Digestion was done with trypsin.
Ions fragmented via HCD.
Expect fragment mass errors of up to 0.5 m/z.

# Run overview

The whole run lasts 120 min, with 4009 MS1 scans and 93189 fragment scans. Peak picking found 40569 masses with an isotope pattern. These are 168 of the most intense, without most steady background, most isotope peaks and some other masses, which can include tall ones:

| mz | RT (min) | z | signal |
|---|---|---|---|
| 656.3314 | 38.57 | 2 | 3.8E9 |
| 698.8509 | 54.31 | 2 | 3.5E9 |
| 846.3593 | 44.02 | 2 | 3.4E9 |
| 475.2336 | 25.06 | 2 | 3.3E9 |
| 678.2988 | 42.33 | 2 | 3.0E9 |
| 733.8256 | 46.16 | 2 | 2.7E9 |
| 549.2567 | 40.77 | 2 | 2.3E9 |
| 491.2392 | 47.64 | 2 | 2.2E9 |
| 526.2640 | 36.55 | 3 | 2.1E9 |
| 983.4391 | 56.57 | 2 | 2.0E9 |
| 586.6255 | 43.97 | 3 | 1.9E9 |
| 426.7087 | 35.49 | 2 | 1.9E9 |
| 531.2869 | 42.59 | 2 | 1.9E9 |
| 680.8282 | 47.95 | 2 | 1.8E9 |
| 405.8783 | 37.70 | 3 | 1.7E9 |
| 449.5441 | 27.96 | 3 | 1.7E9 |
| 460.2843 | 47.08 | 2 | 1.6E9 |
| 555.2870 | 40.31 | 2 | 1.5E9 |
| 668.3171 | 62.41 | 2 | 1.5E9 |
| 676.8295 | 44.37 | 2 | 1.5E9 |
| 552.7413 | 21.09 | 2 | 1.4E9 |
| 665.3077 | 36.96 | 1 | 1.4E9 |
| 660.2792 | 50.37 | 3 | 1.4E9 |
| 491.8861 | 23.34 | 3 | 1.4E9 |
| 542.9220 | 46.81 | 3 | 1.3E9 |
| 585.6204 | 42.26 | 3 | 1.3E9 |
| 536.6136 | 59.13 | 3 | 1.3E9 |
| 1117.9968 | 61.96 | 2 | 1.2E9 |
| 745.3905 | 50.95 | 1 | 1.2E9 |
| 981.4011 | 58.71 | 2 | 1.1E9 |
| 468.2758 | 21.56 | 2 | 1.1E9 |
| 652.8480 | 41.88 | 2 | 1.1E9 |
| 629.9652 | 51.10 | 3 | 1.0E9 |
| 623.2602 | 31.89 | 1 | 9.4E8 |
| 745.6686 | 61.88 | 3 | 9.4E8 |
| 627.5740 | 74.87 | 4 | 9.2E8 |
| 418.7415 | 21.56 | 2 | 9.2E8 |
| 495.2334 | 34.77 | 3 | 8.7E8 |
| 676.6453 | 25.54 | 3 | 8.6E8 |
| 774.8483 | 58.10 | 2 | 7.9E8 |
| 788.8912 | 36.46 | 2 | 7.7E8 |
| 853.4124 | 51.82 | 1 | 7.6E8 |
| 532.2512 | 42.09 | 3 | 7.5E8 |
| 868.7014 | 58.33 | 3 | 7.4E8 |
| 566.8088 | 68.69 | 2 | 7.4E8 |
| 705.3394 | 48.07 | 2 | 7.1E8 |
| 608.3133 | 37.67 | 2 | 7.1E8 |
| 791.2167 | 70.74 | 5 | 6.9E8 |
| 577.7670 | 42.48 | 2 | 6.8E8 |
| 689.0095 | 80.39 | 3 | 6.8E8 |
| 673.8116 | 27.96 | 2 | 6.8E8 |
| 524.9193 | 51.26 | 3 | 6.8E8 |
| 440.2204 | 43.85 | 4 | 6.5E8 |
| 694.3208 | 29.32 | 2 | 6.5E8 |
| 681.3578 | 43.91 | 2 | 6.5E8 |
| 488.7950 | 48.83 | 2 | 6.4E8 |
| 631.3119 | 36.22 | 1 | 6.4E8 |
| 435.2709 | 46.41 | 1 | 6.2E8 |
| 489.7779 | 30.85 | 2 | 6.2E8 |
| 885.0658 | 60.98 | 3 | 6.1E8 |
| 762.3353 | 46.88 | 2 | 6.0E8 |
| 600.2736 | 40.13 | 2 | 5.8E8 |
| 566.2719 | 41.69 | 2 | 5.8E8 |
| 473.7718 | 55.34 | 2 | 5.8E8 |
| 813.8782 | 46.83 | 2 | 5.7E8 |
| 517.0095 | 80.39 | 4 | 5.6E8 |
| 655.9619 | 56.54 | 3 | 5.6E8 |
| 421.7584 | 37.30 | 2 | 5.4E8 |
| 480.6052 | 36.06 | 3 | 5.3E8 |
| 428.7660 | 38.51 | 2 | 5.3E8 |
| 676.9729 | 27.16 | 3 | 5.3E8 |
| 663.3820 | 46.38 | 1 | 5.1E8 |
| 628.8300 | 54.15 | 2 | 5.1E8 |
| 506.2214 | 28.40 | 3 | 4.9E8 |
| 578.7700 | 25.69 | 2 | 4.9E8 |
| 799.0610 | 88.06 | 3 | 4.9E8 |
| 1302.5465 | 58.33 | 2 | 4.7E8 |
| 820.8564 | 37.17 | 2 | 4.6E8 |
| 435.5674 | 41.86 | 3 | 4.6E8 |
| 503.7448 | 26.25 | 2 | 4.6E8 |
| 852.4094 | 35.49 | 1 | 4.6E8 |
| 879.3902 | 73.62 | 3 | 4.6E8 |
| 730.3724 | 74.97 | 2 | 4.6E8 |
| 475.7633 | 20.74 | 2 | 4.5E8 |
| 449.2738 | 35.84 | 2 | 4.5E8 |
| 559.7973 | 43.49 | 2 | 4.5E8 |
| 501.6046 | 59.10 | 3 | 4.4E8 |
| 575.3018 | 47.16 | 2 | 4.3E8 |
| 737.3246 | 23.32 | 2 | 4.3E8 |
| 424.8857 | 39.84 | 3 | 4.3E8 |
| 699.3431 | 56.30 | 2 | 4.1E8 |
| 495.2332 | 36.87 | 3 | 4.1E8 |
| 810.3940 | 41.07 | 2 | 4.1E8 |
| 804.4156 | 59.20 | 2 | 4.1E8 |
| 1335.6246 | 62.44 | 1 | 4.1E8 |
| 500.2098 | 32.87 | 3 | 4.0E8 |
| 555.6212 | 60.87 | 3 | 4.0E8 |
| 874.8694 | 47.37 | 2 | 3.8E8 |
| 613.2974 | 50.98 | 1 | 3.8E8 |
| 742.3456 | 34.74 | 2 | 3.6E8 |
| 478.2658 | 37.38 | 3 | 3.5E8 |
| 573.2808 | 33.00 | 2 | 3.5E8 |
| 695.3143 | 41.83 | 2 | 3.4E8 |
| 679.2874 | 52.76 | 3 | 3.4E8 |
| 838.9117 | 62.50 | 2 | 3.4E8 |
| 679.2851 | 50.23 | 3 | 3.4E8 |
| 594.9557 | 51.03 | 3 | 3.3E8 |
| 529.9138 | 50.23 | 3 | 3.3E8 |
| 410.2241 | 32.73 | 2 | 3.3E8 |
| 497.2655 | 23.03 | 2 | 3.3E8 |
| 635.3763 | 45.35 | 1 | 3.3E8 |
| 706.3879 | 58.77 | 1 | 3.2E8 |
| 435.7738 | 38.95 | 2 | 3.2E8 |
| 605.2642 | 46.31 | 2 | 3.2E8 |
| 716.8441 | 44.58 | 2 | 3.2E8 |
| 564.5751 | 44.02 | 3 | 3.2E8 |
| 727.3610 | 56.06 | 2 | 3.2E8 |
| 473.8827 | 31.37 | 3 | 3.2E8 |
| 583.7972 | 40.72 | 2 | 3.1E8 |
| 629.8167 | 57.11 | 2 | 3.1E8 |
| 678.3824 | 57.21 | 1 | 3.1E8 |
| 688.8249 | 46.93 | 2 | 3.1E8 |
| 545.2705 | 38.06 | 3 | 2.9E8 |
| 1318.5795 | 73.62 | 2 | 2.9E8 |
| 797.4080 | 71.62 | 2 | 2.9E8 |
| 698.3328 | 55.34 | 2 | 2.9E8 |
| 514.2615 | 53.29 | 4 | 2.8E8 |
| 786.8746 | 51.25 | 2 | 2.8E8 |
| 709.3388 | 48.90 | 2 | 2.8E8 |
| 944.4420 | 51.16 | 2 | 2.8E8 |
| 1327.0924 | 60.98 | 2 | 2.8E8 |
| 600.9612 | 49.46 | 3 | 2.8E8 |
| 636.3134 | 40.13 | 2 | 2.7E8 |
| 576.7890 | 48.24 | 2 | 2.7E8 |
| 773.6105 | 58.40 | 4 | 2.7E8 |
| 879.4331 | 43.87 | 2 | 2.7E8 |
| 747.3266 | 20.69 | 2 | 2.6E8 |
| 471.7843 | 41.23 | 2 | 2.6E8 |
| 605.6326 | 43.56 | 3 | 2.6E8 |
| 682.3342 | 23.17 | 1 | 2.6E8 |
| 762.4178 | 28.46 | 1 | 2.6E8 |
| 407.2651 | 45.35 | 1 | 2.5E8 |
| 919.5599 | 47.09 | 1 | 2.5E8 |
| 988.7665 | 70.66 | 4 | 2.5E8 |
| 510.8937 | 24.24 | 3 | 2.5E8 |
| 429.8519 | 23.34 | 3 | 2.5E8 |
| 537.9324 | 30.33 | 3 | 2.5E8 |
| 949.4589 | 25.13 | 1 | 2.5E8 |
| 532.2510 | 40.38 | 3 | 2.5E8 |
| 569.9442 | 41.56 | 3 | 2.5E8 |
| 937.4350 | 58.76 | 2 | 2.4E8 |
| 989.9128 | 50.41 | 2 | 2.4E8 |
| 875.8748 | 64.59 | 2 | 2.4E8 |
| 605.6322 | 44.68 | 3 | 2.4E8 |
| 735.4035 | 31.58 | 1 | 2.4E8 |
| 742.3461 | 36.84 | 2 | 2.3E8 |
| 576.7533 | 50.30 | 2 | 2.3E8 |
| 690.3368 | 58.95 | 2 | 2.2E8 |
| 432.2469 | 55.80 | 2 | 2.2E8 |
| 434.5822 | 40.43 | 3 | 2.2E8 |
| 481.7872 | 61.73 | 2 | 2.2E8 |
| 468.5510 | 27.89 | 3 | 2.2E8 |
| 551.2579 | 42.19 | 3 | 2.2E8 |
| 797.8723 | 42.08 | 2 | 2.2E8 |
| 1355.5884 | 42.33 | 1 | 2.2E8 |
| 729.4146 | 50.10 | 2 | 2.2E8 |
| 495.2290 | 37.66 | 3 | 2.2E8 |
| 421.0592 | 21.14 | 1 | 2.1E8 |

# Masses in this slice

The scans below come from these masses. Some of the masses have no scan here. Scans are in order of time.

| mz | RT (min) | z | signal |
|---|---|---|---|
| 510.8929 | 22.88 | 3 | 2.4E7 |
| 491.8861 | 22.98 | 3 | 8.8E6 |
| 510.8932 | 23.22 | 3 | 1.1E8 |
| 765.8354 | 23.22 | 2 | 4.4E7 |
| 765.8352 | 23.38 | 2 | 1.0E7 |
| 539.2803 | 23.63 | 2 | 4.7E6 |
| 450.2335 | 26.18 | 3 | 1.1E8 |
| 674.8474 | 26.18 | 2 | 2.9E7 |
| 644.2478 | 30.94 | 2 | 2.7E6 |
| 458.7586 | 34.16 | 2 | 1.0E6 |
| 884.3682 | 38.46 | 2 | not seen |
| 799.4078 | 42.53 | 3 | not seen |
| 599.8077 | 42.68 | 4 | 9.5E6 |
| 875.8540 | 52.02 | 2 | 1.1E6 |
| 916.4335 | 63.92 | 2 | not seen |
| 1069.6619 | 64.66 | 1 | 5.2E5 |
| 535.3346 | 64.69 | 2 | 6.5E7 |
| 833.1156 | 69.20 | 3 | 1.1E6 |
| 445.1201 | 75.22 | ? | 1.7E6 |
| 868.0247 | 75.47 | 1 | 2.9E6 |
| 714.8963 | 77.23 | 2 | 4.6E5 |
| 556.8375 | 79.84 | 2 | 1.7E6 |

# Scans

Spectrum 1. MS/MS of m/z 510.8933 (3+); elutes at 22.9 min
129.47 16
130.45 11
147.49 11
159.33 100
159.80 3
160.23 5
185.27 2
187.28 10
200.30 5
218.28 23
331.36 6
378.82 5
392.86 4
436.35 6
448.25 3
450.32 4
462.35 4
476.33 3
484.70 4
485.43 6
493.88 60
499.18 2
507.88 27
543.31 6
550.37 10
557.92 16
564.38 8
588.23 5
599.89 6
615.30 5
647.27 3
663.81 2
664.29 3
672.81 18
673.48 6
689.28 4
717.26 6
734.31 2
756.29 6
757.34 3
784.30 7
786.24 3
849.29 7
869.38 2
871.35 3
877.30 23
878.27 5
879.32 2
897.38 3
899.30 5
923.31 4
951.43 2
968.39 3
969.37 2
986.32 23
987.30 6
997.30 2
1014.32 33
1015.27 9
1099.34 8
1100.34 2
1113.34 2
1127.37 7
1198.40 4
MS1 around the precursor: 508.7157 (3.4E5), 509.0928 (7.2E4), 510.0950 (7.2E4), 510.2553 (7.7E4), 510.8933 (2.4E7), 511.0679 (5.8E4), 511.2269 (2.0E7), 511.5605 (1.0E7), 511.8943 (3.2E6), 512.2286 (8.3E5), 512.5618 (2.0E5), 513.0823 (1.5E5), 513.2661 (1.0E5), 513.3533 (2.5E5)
Interpreted peaks:
147.49	y_1+
159.33	a_2+
187.28	b_2+
200.30	y_2-H2O+
218.28	y_2+
331.36	y_3+
557.92	y_8++
615.30	y_9++
672.81	y_10++
951.43	y_7+
Potential peptides:
1) SVDDYH[+57.0215]EC[+57.0215]HLAK: 85%

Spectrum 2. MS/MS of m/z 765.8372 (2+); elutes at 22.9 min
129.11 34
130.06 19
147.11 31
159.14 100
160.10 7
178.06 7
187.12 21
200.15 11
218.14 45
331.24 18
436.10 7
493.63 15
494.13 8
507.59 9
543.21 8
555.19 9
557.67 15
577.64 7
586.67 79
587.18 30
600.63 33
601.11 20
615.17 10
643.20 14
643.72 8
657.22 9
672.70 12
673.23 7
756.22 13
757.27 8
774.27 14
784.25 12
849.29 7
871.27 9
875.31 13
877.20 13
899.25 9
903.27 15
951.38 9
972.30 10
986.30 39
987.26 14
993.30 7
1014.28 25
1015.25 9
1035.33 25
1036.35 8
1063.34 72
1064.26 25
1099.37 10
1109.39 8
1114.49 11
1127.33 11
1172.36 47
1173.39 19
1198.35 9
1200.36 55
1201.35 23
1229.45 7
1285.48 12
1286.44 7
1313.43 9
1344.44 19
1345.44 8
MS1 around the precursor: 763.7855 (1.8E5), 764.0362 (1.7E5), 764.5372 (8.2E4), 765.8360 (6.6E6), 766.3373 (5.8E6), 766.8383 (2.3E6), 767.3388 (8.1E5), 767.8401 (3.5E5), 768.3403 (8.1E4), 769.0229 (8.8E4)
The same neutral mass as scan 1, in a different charge state and at about the same time. Shared peaks include scan 1's b_2+, y_1+, y_2+, y_3+, y_7+, y_8++, y_9++ and y_10++.
Interpreted peaks:
129.11	y_1-H2O+
147.11	y_1+
159.14	a_2+
187.12	b_2+
200.15	y_2-H2O+
218.14	y_2+
331.24	y_3+
557.67	y_8++
600.63	b_9++
615.17	y_9++
657.22	b_10++
672.70	y_10++
756.22	b_6-H2O+
774.27	b_6+
875.31	a_7+
903.27	b_7+
951.38	y_7+
1035.33	a_8+
1063.34	b_8+
1064.26	b_8+ M+1
1114.49	y_8+
1200.36	b_9+
1201.35	b_9+ M+1
1229.45	y_9+
1285.48	a_10+
1313.43	b_10+
1344.44	y_10+
1345.44	y_10+ M+1
Potential peptides:
1) SVDDYH[+57.0215]EC[+57.0215]HLAK: 75%

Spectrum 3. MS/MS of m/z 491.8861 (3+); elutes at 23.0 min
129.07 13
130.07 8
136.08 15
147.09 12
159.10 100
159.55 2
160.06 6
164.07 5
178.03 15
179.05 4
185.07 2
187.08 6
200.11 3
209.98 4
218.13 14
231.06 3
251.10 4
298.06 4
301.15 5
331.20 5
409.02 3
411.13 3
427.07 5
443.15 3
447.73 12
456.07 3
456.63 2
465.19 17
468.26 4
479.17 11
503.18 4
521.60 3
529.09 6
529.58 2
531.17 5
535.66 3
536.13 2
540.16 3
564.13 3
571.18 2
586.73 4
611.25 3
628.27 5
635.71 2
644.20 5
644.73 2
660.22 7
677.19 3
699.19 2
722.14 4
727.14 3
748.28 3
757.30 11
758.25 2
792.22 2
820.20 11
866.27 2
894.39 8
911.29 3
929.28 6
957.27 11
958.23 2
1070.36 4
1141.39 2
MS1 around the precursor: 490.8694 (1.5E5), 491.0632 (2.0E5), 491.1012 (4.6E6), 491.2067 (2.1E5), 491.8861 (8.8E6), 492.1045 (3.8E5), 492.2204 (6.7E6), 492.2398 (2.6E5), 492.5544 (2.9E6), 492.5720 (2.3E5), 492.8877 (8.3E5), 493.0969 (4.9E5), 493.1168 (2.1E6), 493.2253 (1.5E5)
Relative to scan 1, this peptide measures about 57.02 Da lighter. Shared peaks include scan 1's b_2+, y_1+, y_2+ and y_3+. Shifted by that mass, divided by the ion's charge: scan 1's y_7+ to 894.39, y_9++ to 586.73, y_10++ to 644.20.
Interpreted peaks:
129.07	y_1-H2O+
136.08	imm. Y
147.09	y_1+
159.10	a_2+
187.08	b_2+
200.11	y_2-H2O+
218.13	y_2+
331.20	y_3+
447.73	y_7++
468.26	y_4+
586.73	y_9++
611.25	y_5-NH3+
628.27	y_5+
644.20	y_10++
757.30	y_6+
758.25	y_6+ M+1
894.39	y_7+
Potential peptides:
1) SVDDYHEC[+57.0215]HLAK: 99%

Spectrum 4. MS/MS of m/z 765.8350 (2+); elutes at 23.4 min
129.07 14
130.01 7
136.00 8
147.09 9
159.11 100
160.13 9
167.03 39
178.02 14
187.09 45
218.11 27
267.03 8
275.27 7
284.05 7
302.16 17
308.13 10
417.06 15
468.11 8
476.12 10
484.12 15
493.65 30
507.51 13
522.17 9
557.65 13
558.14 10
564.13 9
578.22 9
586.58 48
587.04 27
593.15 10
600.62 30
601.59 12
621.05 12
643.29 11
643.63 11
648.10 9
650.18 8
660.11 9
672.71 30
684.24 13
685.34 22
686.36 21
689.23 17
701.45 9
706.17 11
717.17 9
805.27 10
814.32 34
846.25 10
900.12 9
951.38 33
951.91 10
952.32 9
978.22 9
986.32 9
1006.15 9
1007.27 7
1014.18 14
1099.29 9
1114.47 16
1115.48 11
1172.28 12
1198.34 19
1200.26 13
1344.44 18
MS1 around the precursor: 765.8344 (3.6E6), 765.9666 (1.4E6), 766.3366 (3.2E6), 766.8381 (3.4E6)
Same neutral mass as scan 1, at another charge and at about the same time. A modification may sit on another residue here, which would move the fragments between the two sites. The peaks in common include scan 1's b_2+, y_1+, y_2+, y_7+, y_8++ and y_10++.
Interpreted peaks:
129.07	y_1-H2O+
136.00	imm. Y
147.09	y_1+
159.11	a_2+
187.09	b_2+
218.11	y_2+
284.05	b_3-H2O+
302.16	b_3+
417.06	b_4+
476.12	y_7++
557.65	y_8++
672.71	y_10++
685.34	y_5+
689.23	a_6+
717.17	b_6+
814.32	y_6+
846.25	b_7+
951.38	y_7+
1114.47	y_8+
1115.48	y_8+ M+1
1200.26	b_9+
1344.44	y_10+
Potential peptides:
1) SVDDYHEC[+57.0215]H[+57.0215]LAK: 90%

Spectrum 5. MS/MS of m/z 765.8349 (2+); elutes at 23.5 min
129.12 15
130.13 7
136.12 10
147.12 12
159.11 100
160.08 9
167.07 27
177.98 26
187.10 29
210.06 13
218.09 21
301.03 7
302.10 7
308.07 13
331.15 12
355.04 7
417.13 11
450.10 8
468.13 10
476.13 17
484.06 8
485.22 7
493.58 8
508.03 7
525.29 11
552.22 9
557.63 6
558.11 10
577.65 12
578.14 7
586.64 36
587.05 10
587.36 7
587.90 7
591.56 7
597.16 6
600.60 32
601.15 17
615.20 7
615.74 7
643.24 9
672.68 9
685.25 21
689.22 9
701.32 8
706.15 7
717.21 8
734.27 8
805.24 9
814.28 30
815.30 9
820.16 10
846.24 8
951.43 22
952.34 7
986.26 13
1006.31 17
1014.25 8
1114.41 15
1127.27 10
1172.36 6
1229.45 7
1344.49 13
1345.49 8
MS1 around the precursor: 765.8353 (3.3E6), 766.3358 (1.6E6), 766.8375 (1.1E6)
The same precursor as scan 4 and at about the same time. The peaks in common include scan 4's y_5+, y_6+, y_7+, y_7++, y_8+, y_8++, y_10+ and y_10++.
Interpreted peaks:
129.12	y_1-H2O+
136.12	imm. Y
147.12	y_1+
159.11	a_2+
187.10	b_2+
218.09	y_2+
302.10	b_3+
331.15	y_3+
417.13	b_4+
476.13	y_7++
525.29	y_4+
552.22	a_5+
557.63	y_8++
600.60	b_9++
615.74	y_9++
672.68	y_10++
685.25	y_5+
689.22	a_6+
717.21	b_6+
814.28	y_6+
815.30	y_6+ M+1
846.24	b_7+
951.43	y_7+
952.34	y_7+ M+1
1006.31	b_8+
1114.41	y_8+
1172.36	a_9+
1229.45	y_9+
1344.49	y_10+
1345.49	y_10+ M+1
Potential peptides:
1) SVDDYHEC[+57.0215]H[+57.0215]LAK: 90%

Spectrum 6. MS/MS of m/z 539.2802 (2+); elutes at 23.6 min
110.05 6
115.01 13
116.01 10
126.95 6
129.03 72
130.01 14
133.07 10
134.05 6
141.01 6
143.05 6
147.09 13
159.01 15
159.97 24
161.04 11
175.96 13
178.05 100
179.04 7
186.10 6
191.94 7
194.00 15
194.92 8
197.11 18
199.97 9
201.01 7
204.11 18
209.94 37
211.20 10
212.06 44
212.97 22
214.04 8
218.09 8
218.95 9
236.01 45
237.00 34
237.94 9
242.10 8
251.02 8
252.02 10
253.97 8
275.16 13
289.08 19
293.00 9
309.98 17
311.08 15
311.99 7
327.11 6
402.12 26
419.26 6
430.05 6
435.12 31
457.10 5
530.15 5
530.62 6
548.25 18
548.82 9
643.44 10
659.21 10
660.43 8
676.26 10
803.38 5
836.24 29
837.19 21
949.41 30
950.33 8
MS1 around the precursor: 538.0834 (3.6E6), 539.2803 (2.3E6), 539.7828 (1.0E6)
Interpreted peaks:
129.03	y_1-H2O+
147.09	y_1+
186.10	y_2-H2O+
204.11	y_2+
218.09	y_4++
242.10	b_2+
275.16	y_3+
402.12	b_3+
435.12	y_4+
548.25	y_5+
643.44	b_5+
676.26	y_6+
803.38	b_6+
836.24	y_7+
949.41	y_8+
950.33	y_8+ M+1
Potential peptides:
1) KLC[+57.0215]QLC[+57.0215]AGK: 99%

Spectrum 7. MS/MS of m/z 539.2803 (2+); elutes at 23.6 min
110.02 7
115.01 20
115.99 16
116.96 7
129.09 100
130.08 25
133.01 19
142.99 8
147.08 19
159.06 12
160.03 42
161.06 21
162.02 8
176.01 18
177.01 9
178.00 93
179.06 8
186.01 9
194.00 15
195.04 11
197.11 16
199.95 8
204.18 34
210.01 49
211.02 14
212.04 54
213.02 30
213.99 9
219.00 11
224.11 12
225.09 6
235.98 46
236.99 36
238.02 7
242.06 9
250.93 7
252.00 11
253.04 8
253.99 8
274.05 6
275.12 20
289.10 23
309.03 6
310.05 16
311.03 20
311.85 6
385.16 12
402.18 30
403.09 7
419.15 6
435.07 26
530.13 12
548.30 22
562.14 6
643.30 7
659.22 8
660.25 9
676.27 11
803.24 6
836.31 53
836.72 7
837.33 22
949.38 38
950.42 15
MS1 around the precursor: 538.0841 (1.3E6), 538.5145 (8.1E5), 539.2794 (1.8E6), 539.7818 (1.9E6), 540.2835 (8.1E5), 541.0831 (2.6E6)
The same precursor as scan 6 and at about the same time. The peaks in common include scan 6's y_1+, y_2+, y_3+, y_4+, y_5+, y_6+, y_7+ and y_8+.
Interpreted peaks:
129.09	y_1-H2O+
147.08	y_1+
186.01	y_2-H2O+
204.18	y_2+
224.11	b_2-H2O+
242.06	b_2+
275.12	y_3+
385.16	b_3-NH3+
402.18	b_3+
403.09	b_3+ M+1
419.15	y_7++
435.07	y_4+
548.30	y_5+
643.30	b_5+
659.22	y_6-NH3+
676.27	y_6+
803.24	b_6+
836.31	y_7+
949.38	y_8+
950.42	y_8+ M+1
Potential peptides:
1) KLC[+57.0215]QLC[+57.0215]AGK: 99%

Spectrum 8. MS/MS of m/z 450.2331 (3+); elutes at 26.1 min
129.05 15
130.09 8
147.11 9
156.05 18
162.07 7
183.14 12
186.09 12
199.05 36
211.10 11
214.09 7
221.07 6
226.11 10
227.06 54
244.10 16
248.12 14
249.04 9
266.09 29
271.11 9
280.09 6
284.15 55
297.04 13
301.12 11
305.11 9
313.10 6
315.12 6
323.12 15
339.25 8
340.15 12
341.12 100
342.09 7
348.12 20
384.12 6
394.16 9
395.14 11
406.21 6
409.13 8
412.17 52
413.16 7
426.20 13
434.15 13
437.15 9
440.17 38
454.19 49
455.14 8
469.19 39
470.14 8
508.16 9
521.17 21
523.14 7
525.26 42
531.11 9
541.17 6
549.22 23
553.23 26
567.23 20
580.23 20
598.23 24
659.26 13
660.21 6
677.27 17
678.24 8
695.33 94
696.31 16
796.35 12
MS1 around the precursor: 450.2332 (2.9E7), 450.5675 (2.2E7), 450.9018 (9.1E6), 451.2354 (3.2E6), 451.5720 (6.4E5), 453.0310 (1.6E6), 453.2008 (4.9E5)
Interpreted peaks:
129.05	y_1-H2O+
147.11	y_1+
183.14	a_2+
211.10	b_2+
266.09	y_2-H2O+ or y_7+++
284.15	y_2+
339.25	y_6-H2O++
340.15	b_3+
348.12	y_6++
394.16	y_3-H2O+
395.14	y_3-NH3+
412.17	y_3+
413.16	y_3+ M+1
426.20	a_4+
437.15	b_4-NH3+
454.19	b_4+
455.14	b_4+ M+1
469.19	y_4+
470.14	y_4+ M+1
525.26	a_5+
553.23	b_5+
580.23	y_5-H2O+
598.23	y_5+
695.33	y_6+
696.31	y_6+ M+1
796.35	y_7+
Potential peptides:
1) LPENVTPEGQHK: 99%

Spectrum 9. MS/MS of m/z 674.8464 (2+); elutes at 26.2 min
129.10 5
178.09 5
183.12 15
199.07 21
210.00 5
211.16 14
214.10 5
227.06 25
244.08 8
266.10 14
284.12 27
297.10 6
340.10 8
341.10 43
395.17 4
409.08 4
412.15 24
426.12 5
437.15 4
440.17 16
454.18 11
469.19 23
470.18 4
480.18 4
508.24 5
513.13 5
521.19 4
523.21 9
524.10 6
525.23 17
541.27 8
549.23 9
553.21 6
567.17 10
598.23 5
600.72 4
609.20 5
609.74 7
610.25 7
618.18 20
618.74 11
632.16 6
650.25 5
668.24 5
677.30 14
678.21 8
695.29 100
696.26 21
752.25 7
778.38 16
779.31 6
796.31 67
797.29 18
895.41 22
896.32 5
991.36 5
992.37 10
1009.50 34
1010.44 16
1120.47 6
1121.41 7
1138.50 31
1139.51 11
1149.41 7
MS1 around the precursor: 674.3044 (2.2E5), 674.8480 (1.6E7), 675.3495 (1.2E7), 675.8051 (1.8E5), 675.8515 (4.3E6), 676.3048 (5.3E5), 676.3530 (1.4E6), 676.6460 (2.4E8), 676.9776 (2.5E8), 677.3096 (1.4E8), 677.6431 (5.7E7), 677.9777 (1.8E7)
Same neutral mass as scan 8, in a different charge state and at about the same time. Shared peaks include scan 8's b_4+, b_5+, y_2+, y_3+, y_4+, y_5+, y_6+ and y_7+.
Interpreted peaks:
129.10	y_1-H2O+
183.12	a_2+
211.16	b_2+
266.10	y_2-H2O+
284.12	y_2+
340.10	b_3+
395.17	y_3-NH3+
412.15	y_3+
426.12	a_4+
437.15	b_4-NH3+
454.18	b_4+
469.19	y_4+
470.18	y_4+ M+1
525.23	a_5+
553.21	b_5+
598.23	y_5+
618.18	y_11++
677.30	y_6-H2O+
695.29	y_6+
696.26	y_6+ M+1
778.38	y_7-H2O+
796.31	y_7+
797.29	y_7+ M+1
895.41	y_8+
896.32	y_8+ M+1
991.36	y_9-H2O+
992.37	y_9-NH3+
1009.50	y_9+
1010.44	y_9+ M+1
1120.47	y_10-H2O+
1121.41	y_10-NH3+
1138.50	y_10+
1139.51	y_10+ M+1
Potential peptides:
1) LPENVTPEGQHK: 99%

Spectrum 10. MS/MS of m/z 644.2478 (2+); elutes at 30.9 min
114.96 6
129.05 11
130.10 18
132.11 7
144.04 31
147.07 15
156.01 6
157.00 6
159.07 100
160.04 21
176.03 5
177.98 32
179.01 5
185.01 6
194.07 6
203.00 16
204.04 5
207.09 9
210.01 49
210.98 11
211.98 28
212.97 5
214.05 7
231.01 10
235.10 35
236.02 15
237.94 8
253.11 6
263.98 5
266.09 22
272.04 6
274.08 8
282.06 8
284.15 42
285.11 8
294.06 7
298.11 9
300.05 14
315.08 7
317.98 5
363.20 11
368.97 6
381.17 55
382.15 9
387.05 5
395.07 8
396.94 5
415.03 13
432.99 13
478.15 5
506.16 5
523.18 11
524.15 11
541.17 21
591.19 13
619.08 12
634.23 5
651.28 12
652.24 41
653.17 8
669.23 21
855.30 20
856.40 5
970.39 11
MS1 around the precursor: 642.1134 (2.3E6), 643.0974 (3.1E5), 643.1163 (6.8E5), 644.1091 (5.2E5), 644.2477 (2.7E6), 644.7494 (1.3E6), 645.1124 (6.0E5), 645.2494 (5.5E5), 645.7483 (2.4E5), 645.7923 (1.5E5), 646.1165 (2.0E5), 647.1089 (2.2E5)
Interpreted peaks:
129.05	y_1-H2O+
130.10	y_1-NH3+
147.07	y_1+
159.07	imm. W
203.00	a_2+
231.01	b_2+
266.09	y_2-H2O+
284.15	y_2+
300.05	b_3-H2O+
317.98	b_3+
363.20	y_3-H2O+
381.17	y_3+
382.15	y_3+ M+1
415.03	b_4-H2O+
432.99	b_4+
523.18	y_4-H2O+
541.17	y_4+
619.08	b_5+
652.24	y_5-NH3+
653.17	y_5-NH3+ M+1
669.23	y_5+
855.30	y_6+
856.40	y_6+ M+1
970.39	y_7+
Potential peptides:
1) C[+39.9949]SSDWQC[+57.0215]PHK: 75%

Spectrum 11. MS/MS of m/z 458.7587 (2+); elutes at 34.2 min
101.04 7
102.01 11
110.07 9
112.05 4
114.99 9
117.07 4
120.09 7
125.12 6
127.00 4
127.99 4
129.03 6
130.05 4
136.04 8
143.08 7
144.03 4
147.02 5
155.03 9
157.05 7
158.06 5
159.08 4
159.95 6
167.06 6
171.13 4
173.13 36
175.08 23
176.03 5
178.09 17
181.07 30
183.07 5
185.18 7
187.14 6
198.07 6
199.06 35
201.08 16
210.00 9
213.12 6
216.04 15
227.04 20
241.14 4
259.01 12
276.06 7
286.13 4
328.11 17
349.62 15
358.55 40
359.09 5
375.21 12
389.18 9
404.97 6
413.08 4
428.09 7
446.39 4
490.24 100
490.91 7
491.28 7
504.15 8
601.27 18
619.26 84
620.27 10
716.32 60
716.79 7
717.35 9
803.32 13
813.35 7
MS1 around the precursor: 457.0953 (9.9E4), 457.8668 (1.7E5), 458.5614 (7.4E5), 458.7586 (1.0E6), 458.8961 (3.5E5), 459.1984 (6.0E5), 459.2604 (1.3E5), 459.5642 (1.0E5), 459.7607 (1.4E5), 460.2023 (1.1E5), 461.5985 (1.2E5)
Interpreted peaks:
157.05	y_1-H2O+
173.13	a_2+
175.08	y_1+
183.07	b_2-H2O+
201.08	b_2+
259.01	y_2-NH3+
276.06	y_2+
349.62	y_6-H2O++
358.55	y_6++
389.18	y_3+
490.24	y_4+
601.27	y_5-H2O+
619.26	y_5+
620.27	y_5+ M+1
716.32	y_6+
803.32	y_7+
Potential peptides:
1) LSPETLTR: 99%

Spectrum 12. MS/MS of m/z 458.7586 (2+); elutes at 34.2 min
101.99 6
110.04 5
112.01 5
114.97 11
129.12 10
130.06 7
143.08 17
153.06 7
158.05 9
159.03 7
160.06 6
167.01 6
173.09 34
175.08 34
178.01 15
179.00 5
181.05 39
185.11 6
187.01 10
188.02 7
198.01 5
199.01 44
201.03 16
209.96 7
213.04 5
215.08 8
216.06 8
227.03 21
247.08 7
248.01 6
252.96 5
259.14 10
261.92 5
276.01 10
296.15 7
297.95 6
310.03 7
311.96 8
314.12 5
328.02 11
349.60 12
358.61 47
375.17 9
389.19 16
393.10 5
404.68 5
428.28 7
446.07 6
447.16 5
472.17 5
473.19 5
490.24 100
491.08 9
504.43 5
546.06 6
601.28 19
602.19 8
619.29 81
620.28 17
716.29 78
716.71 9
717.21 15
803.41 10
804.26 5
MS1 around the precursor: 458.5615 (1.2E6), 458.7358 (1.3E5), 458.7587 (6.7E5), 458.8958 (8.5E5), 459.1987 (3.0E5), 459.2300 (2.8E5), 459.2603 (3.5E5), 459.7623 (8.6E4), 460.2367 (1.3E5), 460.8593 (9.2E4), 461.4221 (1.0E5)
The same precursor as scan 11 and at about the same time. The peaks in common include scan 11's y_1+, y_2+, y_3+, y_4+, y_5+, y_6+, y_6++ and y_7+.
Interpreted peaks:
158.05	y_1-NH3+
173.09	a_2+
175.08	y_1+
201.03	b_2+
259.14	y_2-NH3+
276.01	y_2+
349.60	y_6-H2O++
358.61	y_6++
389.19	y_3+
472.17	y_4-H2O+
490.24	y_4+
491.08	y_4+ M+1
601.28	y_5-H2O+
602.19	y_5-H2O+ M+1
619.29	y_5+
620.28	y_5+ M+1
716.29	y_6+
803.41	y_7+
804.26	y_7+ M+1
Potential peptides:
1) LSPETLTR: 99%

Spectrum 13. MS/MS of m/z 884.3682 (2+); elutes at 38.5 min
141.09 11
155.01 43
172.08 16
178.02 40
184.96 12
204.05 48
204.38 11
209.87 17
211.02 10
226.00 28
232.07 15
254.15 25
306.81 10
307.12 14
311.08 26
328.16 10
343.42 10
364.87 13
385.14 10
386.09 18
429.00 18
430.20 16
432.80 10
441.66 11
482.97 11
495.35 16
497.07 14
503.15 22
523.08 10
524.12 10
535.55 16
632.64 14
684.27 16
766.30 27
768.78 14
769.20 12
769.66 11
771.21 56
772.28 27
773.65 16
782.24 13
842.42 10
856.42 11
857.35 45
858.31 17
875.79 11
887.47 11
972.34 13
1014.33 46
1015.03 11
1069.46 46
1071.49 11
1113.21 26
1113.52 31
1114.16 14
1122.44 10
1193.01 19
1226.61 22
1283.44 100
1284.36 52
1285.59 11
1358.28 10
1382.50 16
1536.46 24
Interpreted peaks:
204.05	a_2+
232.07	b_2+
307.12	y_2+
311.08	b_3-H2O+
386.09	b_4+
684.27	y_5+
768.78	y_14++
771.21	y_6+
772.28	y_6+ M+1
1014.33	y_8+
1113.52	y_9+
1226.61	y_10+ or b_12-H2O+
1283.44	y_11+
1284.36	y_11+ M+1
1382.50	y_12+
1536.46	y_14+
Potential peptides:
1) C[+57.0215]APGVGLVQDSC[+57.0215]GC[+57.0215]C[+57.0215]K: 99%

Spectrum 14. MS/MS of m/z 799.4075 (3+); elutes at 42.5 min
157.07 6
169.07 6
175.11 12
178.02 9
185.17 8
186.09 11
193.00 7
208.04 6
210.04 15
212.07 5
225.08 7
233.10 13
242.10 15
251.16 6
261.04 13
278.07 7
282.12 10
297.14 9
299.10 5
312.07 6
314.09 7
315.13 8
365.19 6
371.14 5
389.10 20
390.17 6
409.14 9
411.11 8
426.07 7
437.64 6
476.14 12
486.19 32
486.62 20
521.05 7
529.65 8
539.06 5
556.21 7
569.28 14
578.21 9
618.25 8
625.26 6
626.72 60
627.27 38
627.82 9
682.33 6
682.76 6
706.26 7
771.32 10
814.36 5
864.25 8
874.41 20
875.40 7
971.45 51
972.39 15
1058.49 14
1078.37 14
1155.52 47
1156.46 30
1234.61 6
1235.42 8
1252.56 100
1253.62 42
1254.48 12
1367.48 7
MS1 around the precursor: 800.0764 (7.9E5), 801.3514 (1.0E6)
Interpreted peaks:
175.11	y_1+
225.08	b_2-NH3+
242.10	b_2+
282.12	b_3-NH3+
299.10	b_3+
312.07	y_2+
389.10	y_7++
409.14	b_4-H2O+
437.64	y_8++
486.19	y_9++
529.65	y_10++
556.21	b_5+
569.28	y_5+
578.21	y_11++
626.72	y_12++
706.26	y_6+
864.25	y_16++
874.41	y_8+
875.40	y_8+ M+1
971.45	y_9+
972.39	y_9+ M+1
1058.49	y_10+
1078.37	y_20++
1155.52	y_11+
1156.46	y_11+ M+1
1234.61	y_12-H2O+
1252.56	y_12+
1253.62	y_12+ M+1
Potential peptides:
1) IQGQELSPYQPPSPPAHSGLHR: 99%

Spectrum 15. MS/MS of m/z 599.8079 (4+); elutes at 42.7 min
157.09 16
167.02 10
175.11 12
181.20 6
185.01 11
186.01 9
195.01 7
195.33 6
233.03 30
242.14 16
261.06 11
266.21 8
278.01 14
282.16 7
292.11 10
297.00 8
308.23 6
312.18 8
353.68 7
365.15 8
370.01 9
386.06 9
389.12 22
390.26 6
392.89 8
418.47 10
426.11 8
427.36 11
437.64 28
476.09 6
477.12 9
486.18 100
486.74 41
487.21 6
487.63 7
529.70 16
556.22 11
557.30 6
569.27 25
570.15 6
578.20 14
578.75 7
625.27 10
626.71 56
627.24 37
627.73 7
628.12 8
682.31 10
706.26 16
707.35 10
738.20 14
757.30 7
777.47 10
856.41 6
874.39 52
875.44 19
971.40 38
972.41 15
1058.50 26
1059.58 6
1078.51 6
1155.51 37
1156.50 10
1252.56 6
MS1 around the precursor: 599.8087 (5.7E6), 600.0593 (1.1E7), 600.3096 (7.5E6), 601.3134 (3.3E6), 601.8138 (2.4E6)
The same neutral mass as scan 14, at another charge and at about the same time. The peaks in common include scan 14's y_9++, y_10+, y_10++, y_11+, y_11++, y_12+, y_12++ and y_20++.
Interpreted peaks:
157.09	y_1-H2O+
175.11	y_1+
242.14	b_2+
282.16	b_3-NH3+
312.18	y_2+
353.68	y_6++
386.06	y_11+++
389.12	y_7++
418.47	y_12+++
427.36	b_8++ or b_4+
437.64	y_8++
486.18	y_9++
529.70	y_10++
556.22	b_5+
569.27	y_5+
570.15	y_5+ M+1
578.20	y_11++
626.71	y_12++
682.31	y_13-NH3++ or y_13-H2O++
706.26	y_6+
707.35	y_6+ M+1
777.47	y_7+
856.41	y_8-H2O+
874.39	y_8+
875.44	y_8+ M+1
971.40	y_9+
972.41	y_9+ M+1
1058.50	y_10+
1059.58	y_10+ M+1
1078.51	y_20++
1155.51	y_11+
1156.50	y_11+ M+1
1252.56	y_12+
Potential peptides:
1) IQGQELSPYQPPSPPAHSGLHR: 99%

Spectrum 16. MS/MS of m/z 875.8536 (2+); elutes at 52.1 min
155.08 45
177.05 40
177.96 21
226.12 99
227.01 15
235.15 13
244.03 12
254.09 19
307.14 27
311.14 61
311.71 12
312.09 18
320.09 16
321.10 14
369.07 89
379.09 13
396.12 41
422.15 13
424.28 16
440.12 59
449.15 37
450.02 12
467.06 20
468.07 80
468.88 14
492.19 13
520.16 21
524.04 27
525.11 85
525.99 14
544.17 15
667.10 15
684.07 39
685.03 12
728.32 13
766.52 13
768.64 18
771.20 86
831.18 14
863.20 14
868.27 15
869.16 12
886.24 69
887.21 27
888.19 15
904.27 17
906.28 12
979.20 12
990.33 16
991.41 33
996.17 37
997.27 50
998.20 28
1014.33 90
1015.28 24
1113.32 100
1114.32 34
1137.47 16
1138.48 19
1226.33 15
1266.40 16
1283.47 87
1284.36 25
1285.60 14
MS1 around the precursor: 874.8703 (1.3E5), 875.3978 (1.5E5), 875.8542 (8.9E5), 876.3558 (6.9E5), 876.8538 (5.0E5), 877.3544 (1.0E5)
Relative to scan 13, this peptide measures about 17.03 Da lighter. Recurring here: that scan's y_2+, y_5+, y_6+, y_8+, y_9+ and y_11+. Shifted by that mass: that scan's b_4+ to 369.07.
Interpreted peaks:
307.14	y_2+
369.07	b_4+
440.12	a_5+
449.15	y_3-H2O+
467.06	y_3+
468.07	b_5+
468.88	b_5+ M+1
524.04	y_4+
525.11	b_6+
525.99	b_6+ M+1
667.10	y_5-NH3+
684.07	y_5+
685.03	y_5+ M+1
771.20	y_6+
868.27	y_7-H2O+
886.24	y_7+
887.21	y_7+ M+1
997.27	y_8-NH3+
998.20	y_8-NH3+ M+1
1014.33	y_8+
1015.28	y_8+ M+1
1113.32	y_9+
1114.32	y_9+ M+1
1226.33	y_10+
1266.40	y_11-NH3+ or b_13-H2O+
1283.47	y_11+
1284.36	y_11+ M+1
Potential peptides:
1) C[+39.9949]APGVGLVQDSC[+57.0215]GC[+57.0215]C[+57.0215]K: 70%

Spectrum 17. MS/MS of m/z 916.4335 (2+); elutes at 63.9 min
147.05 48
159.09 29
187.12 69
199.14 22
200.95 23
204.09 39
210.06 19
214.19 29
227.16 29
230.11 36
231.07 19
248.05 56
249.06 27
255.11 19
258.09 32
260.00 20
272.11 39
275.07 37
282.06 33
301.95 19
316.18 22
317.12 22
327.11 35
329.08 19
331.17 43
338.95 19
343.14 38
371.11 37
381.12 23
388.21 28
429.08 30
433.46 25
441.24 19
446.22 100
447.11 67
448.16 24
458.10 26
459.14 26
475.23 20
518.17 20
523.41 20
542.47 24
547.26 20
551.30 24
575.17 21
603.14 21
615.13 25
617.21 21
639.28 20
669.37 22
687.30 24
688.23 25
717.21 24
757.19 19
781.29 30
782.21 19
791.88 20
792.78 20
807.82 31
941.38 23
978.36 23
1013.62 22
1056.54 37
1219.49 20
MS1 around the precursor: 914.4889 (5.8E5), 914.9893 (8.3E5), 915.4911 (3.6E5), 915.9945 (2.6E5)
Interpreted peaks: no ion series assigned
Potential peptides: unidentified

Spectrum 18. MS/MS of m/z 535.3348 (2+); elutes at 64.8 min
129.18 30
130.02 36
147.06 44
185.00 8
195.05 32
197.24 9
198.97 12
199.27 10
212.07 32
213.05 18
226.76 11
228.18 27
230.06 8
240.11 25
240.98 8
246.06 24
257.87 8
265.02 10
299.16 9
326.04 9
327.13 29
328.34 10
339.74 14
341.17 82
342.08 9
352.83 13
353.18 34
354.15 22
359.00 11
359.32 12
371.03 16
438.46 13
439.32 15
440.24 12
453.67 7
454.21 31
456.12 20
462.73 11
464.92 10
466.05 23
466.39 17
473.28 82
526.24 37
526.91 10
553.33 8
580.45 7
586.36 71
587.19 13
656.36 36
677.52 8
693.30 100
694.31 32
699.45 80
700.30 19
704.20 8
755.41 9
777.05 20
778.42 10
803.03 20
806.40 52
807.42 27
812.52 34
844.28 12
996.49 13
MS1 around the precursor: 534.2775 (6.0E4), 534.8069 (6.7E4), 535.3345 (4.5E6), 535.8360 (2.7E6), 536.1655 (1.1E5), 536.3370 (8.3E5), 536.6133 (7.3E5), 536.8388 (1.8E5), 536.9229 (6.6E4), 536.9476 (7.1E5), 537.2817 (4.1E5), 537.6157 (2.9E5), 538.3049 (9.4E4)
Interpreted peaks:
130.02	y_1-NH3+
147.06	y_1+
228.18	y_2-H2O+
230.06	a_2+
240.11	b_2-H2O+
246.06	y_2+
341.17	y_3-H2O+
353.18	b_3-H2O+
359.32	y_3+
371.03	b_3+
473.28	y_4+
526.24	precursor-H2O++
580.45	b_5-NH3+
586.36	y_5+
587.19	y_5+ M+1
699.45	y_6+
700.30	y_6+ M+1
806.40	b_7-H2O+
812.52	y_7+
Potential peptides:
1) QELLINLVK: 99%

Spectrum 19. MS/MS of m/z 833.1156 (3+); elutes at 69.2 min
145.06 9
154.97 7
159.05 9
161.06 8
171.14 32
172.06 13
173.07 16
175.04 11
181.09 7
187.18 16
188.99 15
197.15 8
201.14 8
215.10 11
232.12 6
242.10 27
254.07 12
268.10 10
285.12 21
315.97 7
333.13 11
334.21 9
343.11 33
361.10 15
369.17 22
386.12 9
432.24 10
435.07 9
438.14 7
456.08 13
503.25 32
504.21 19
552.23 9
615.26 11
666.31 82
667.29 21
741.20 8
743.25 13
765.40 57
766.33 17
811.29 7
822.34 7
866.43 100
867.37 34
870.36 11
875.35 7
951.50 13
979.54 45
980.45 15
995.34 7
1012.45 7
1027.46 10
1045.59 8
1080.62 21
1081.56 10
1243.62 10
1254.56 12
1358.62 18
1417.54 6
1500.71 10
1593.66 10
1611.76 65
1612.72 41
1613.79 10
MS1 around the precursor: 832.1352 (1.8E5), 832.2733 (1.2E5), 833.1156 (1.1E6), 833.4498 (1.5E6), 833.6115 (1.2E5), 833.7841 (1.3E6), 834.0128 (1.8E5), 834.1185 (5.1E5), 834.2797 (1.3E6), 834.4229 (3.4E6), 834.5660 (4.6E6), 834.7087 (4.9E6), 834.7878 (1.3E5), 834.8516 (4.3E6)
Interpreted peaks:
161.06	a_2+
175.04	y_1+
181.09	b_4++
188.99	b_2+
215.10	y_2-NH3+
242.10	b_3-H2O+
315.97	y_3-NH3+
333.13	y_3+
343.11	b_4-H2O+
361.10	b_4+
432.24	y_4+
503.25	y_5+
666.31	y_6+
667.29	y_6+ M+1
765.40	y_7+
766.33	y_7+ M+1
866.43	y_8+
867.37	y_8+ M+1
870.36	y_16++
979.54	y_9+
980.45	y_9+ M+1
1080.62	y_10+
1081.56	y_10+ M+1
1243.62	y_11+
1254.56	b_13+
1358.62	y_12+
1417.54	b_14+
1500.71	b_15-H2O+
1611.76	y_15+
1612.72	y_15+ M+1
Potential peptides:
1) STATINGLKPGVDYTITVYAVTGR: 99%

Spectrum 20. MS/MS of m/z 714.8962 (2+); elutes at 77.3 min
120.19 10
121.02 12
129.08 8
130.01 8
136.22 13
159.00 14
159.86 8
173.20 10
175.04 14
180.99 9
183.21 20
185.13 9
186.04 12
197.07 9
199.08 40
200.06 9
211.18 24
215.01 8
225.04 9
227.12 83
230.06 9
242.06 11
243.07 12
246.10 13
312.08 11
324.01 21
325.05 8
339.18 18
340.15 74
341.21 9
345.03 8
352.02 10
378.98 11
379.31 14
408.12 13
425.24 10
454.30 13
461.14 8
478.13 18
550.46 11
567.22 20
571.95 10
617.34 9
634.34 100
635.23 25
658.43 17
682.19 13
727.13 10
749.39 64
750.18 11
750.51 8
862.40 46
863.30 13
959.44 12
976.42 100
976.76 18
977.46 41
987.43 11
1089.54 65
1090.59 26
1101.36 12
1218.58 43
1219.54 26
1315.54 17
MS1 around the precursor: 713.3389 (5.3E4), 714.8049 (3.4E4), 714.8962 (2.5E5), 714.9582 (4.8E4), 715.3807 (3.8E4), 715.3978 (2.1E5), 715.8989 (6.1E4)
Interpreted peaks:
175.04	y_1+
183.21	a_2+
211.18	b_2+
312.08	a_3+
340.15	b_3+
425.24	a_4+
461.14	y_4-NH3+
478.13	y_4+
567.22	b_5+
634.34	y_6+
635.23	y_6+ M+1
658.43	y_12++
749.39	y_7+
862.40	y_8+
863.30	y_8+ M+1
959.44	y_9-NH3+
976.42	y_9+
1089.54	y_10+
1090.59	y_10+ M+1
1218.58	y_11+
1219.54	y_11+ M+1
1315.54	y_12+
Potential peptides:
1) LPEINLDGVVGFR: 99%

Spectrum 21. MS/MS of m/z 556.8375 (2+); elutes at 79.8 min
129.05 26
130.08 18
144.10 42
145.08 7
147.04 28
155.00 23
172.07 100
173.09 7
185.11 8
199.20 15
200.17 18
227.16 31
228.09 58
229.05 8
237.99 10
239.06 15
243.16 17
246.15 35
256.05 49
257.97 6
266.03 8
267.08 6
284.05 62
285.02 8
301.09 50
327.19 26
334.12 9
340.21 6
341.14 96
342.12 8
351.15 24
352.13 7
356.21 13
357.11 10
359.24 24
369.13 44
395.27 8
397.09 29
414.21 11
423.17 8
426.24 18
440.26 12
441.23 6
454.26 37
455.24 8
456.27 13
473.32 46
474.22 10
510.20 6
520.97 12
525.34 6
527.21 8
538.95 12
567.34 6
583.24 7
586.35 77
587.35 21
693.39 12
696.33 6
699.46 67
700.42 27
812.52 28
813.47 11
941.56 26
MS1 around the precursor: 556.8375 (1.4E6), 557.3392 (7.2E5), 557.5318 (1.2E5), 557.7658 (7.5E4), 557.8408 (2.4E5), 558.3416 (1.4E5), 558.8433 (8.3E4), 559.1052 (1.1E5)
Against scan 18, the neutral mass is about 43.01 Da heavier. The peaks in common include that scan's y_1+, y_2+, y_3+, y_4+, y_5+, y_6+ and y_7+. Moved by the same mass: scan 18's b_3+ to 414.21.
Interpreted peaks:
129.05	y_1-H2O+
144.10	a_1+
147.04	y_1+
172.07	b_1+
228.09	y_2-H2O+
246.15	y_2+
284.05	b_2-NH3+
301.09	b_2+
341.14	y_3-H2O+
359.24	y_3+
397.09	b_3-NH3+
414.21	b_3+
456.27	y_4-NH3+
473.32	y_4+
474.22	y_4+ M+1
510.20	b_4-NH3+
527.21	b_4+
586.35	y_5+
587.35	y_5+ M+1
699.46	y_6+
700.42	y_6+ M+1
812.52	y_7+
813.47	y_7+ M+1
941.56	y_8+
Potential peptides:
1) [+43.0058]-QELLINLVK: 90%

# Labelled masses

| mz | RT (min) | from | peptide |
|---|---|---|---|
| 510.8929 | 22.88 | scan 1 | SVDDYH[+57.0215]EC[+57.0215]HLAK |
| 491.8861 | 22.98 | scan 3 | SVDDYHEC[+57.0215]HLAK |
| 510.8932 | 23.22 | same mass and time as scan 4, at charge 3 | SVDDYHEC[+57.0215]H[+57.0215]LAK |
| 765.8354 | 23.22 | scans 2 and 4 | SVDDYHEC[+57.0215]H[+57.0215]LAK |
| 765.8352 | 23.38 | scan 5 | SVDDYHEC[+57.0215]H[+57.0215]LAK |
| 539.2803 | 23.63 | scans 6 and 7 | KLC[+57.0215]QLC[+57.0215]AGK |
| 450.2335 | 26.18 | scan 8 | LPENVTPEGQHK |
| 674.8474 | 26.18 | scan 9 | LPENVTPEGQHK |
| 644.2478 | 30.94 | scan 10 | C[+39.9949]SSDWQC[+57.0215]PHK (uncertain) |
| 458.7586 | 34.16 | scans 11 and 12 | LSPETLTR |
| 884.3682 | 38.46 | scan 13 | C[+57.0215]APGVGLVQDSC[+57.0215]GC[+57.0215]C[+57.0215]K |
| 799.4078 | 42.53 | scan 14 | IQGQELSPYQPPSPPAHSGLHR |
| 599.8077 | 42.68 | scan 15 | IQGQELSPYQPPSPPAHSGLHR |
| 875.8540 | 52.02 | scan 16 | C[+39.9949]APGVGLVQDSC[+57.0215]GC[+57.0215]C[+57.0215]K (uncertain) |
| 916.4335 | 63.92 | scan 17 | unknown |
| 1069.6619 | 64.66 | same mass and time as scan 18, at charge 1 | QELLINLVK |
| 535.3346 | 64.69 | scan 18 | QELLINLVK |
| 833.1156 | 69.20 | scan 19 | STATINGLKPGVDYTITVYAVTGR |
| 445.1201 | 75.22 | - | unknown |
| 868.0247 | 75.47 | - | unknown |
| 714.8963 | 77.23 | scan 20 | LPEINLDGVVGFR |
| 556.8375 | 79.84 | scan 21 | [+43.0058]-QELLINLVK |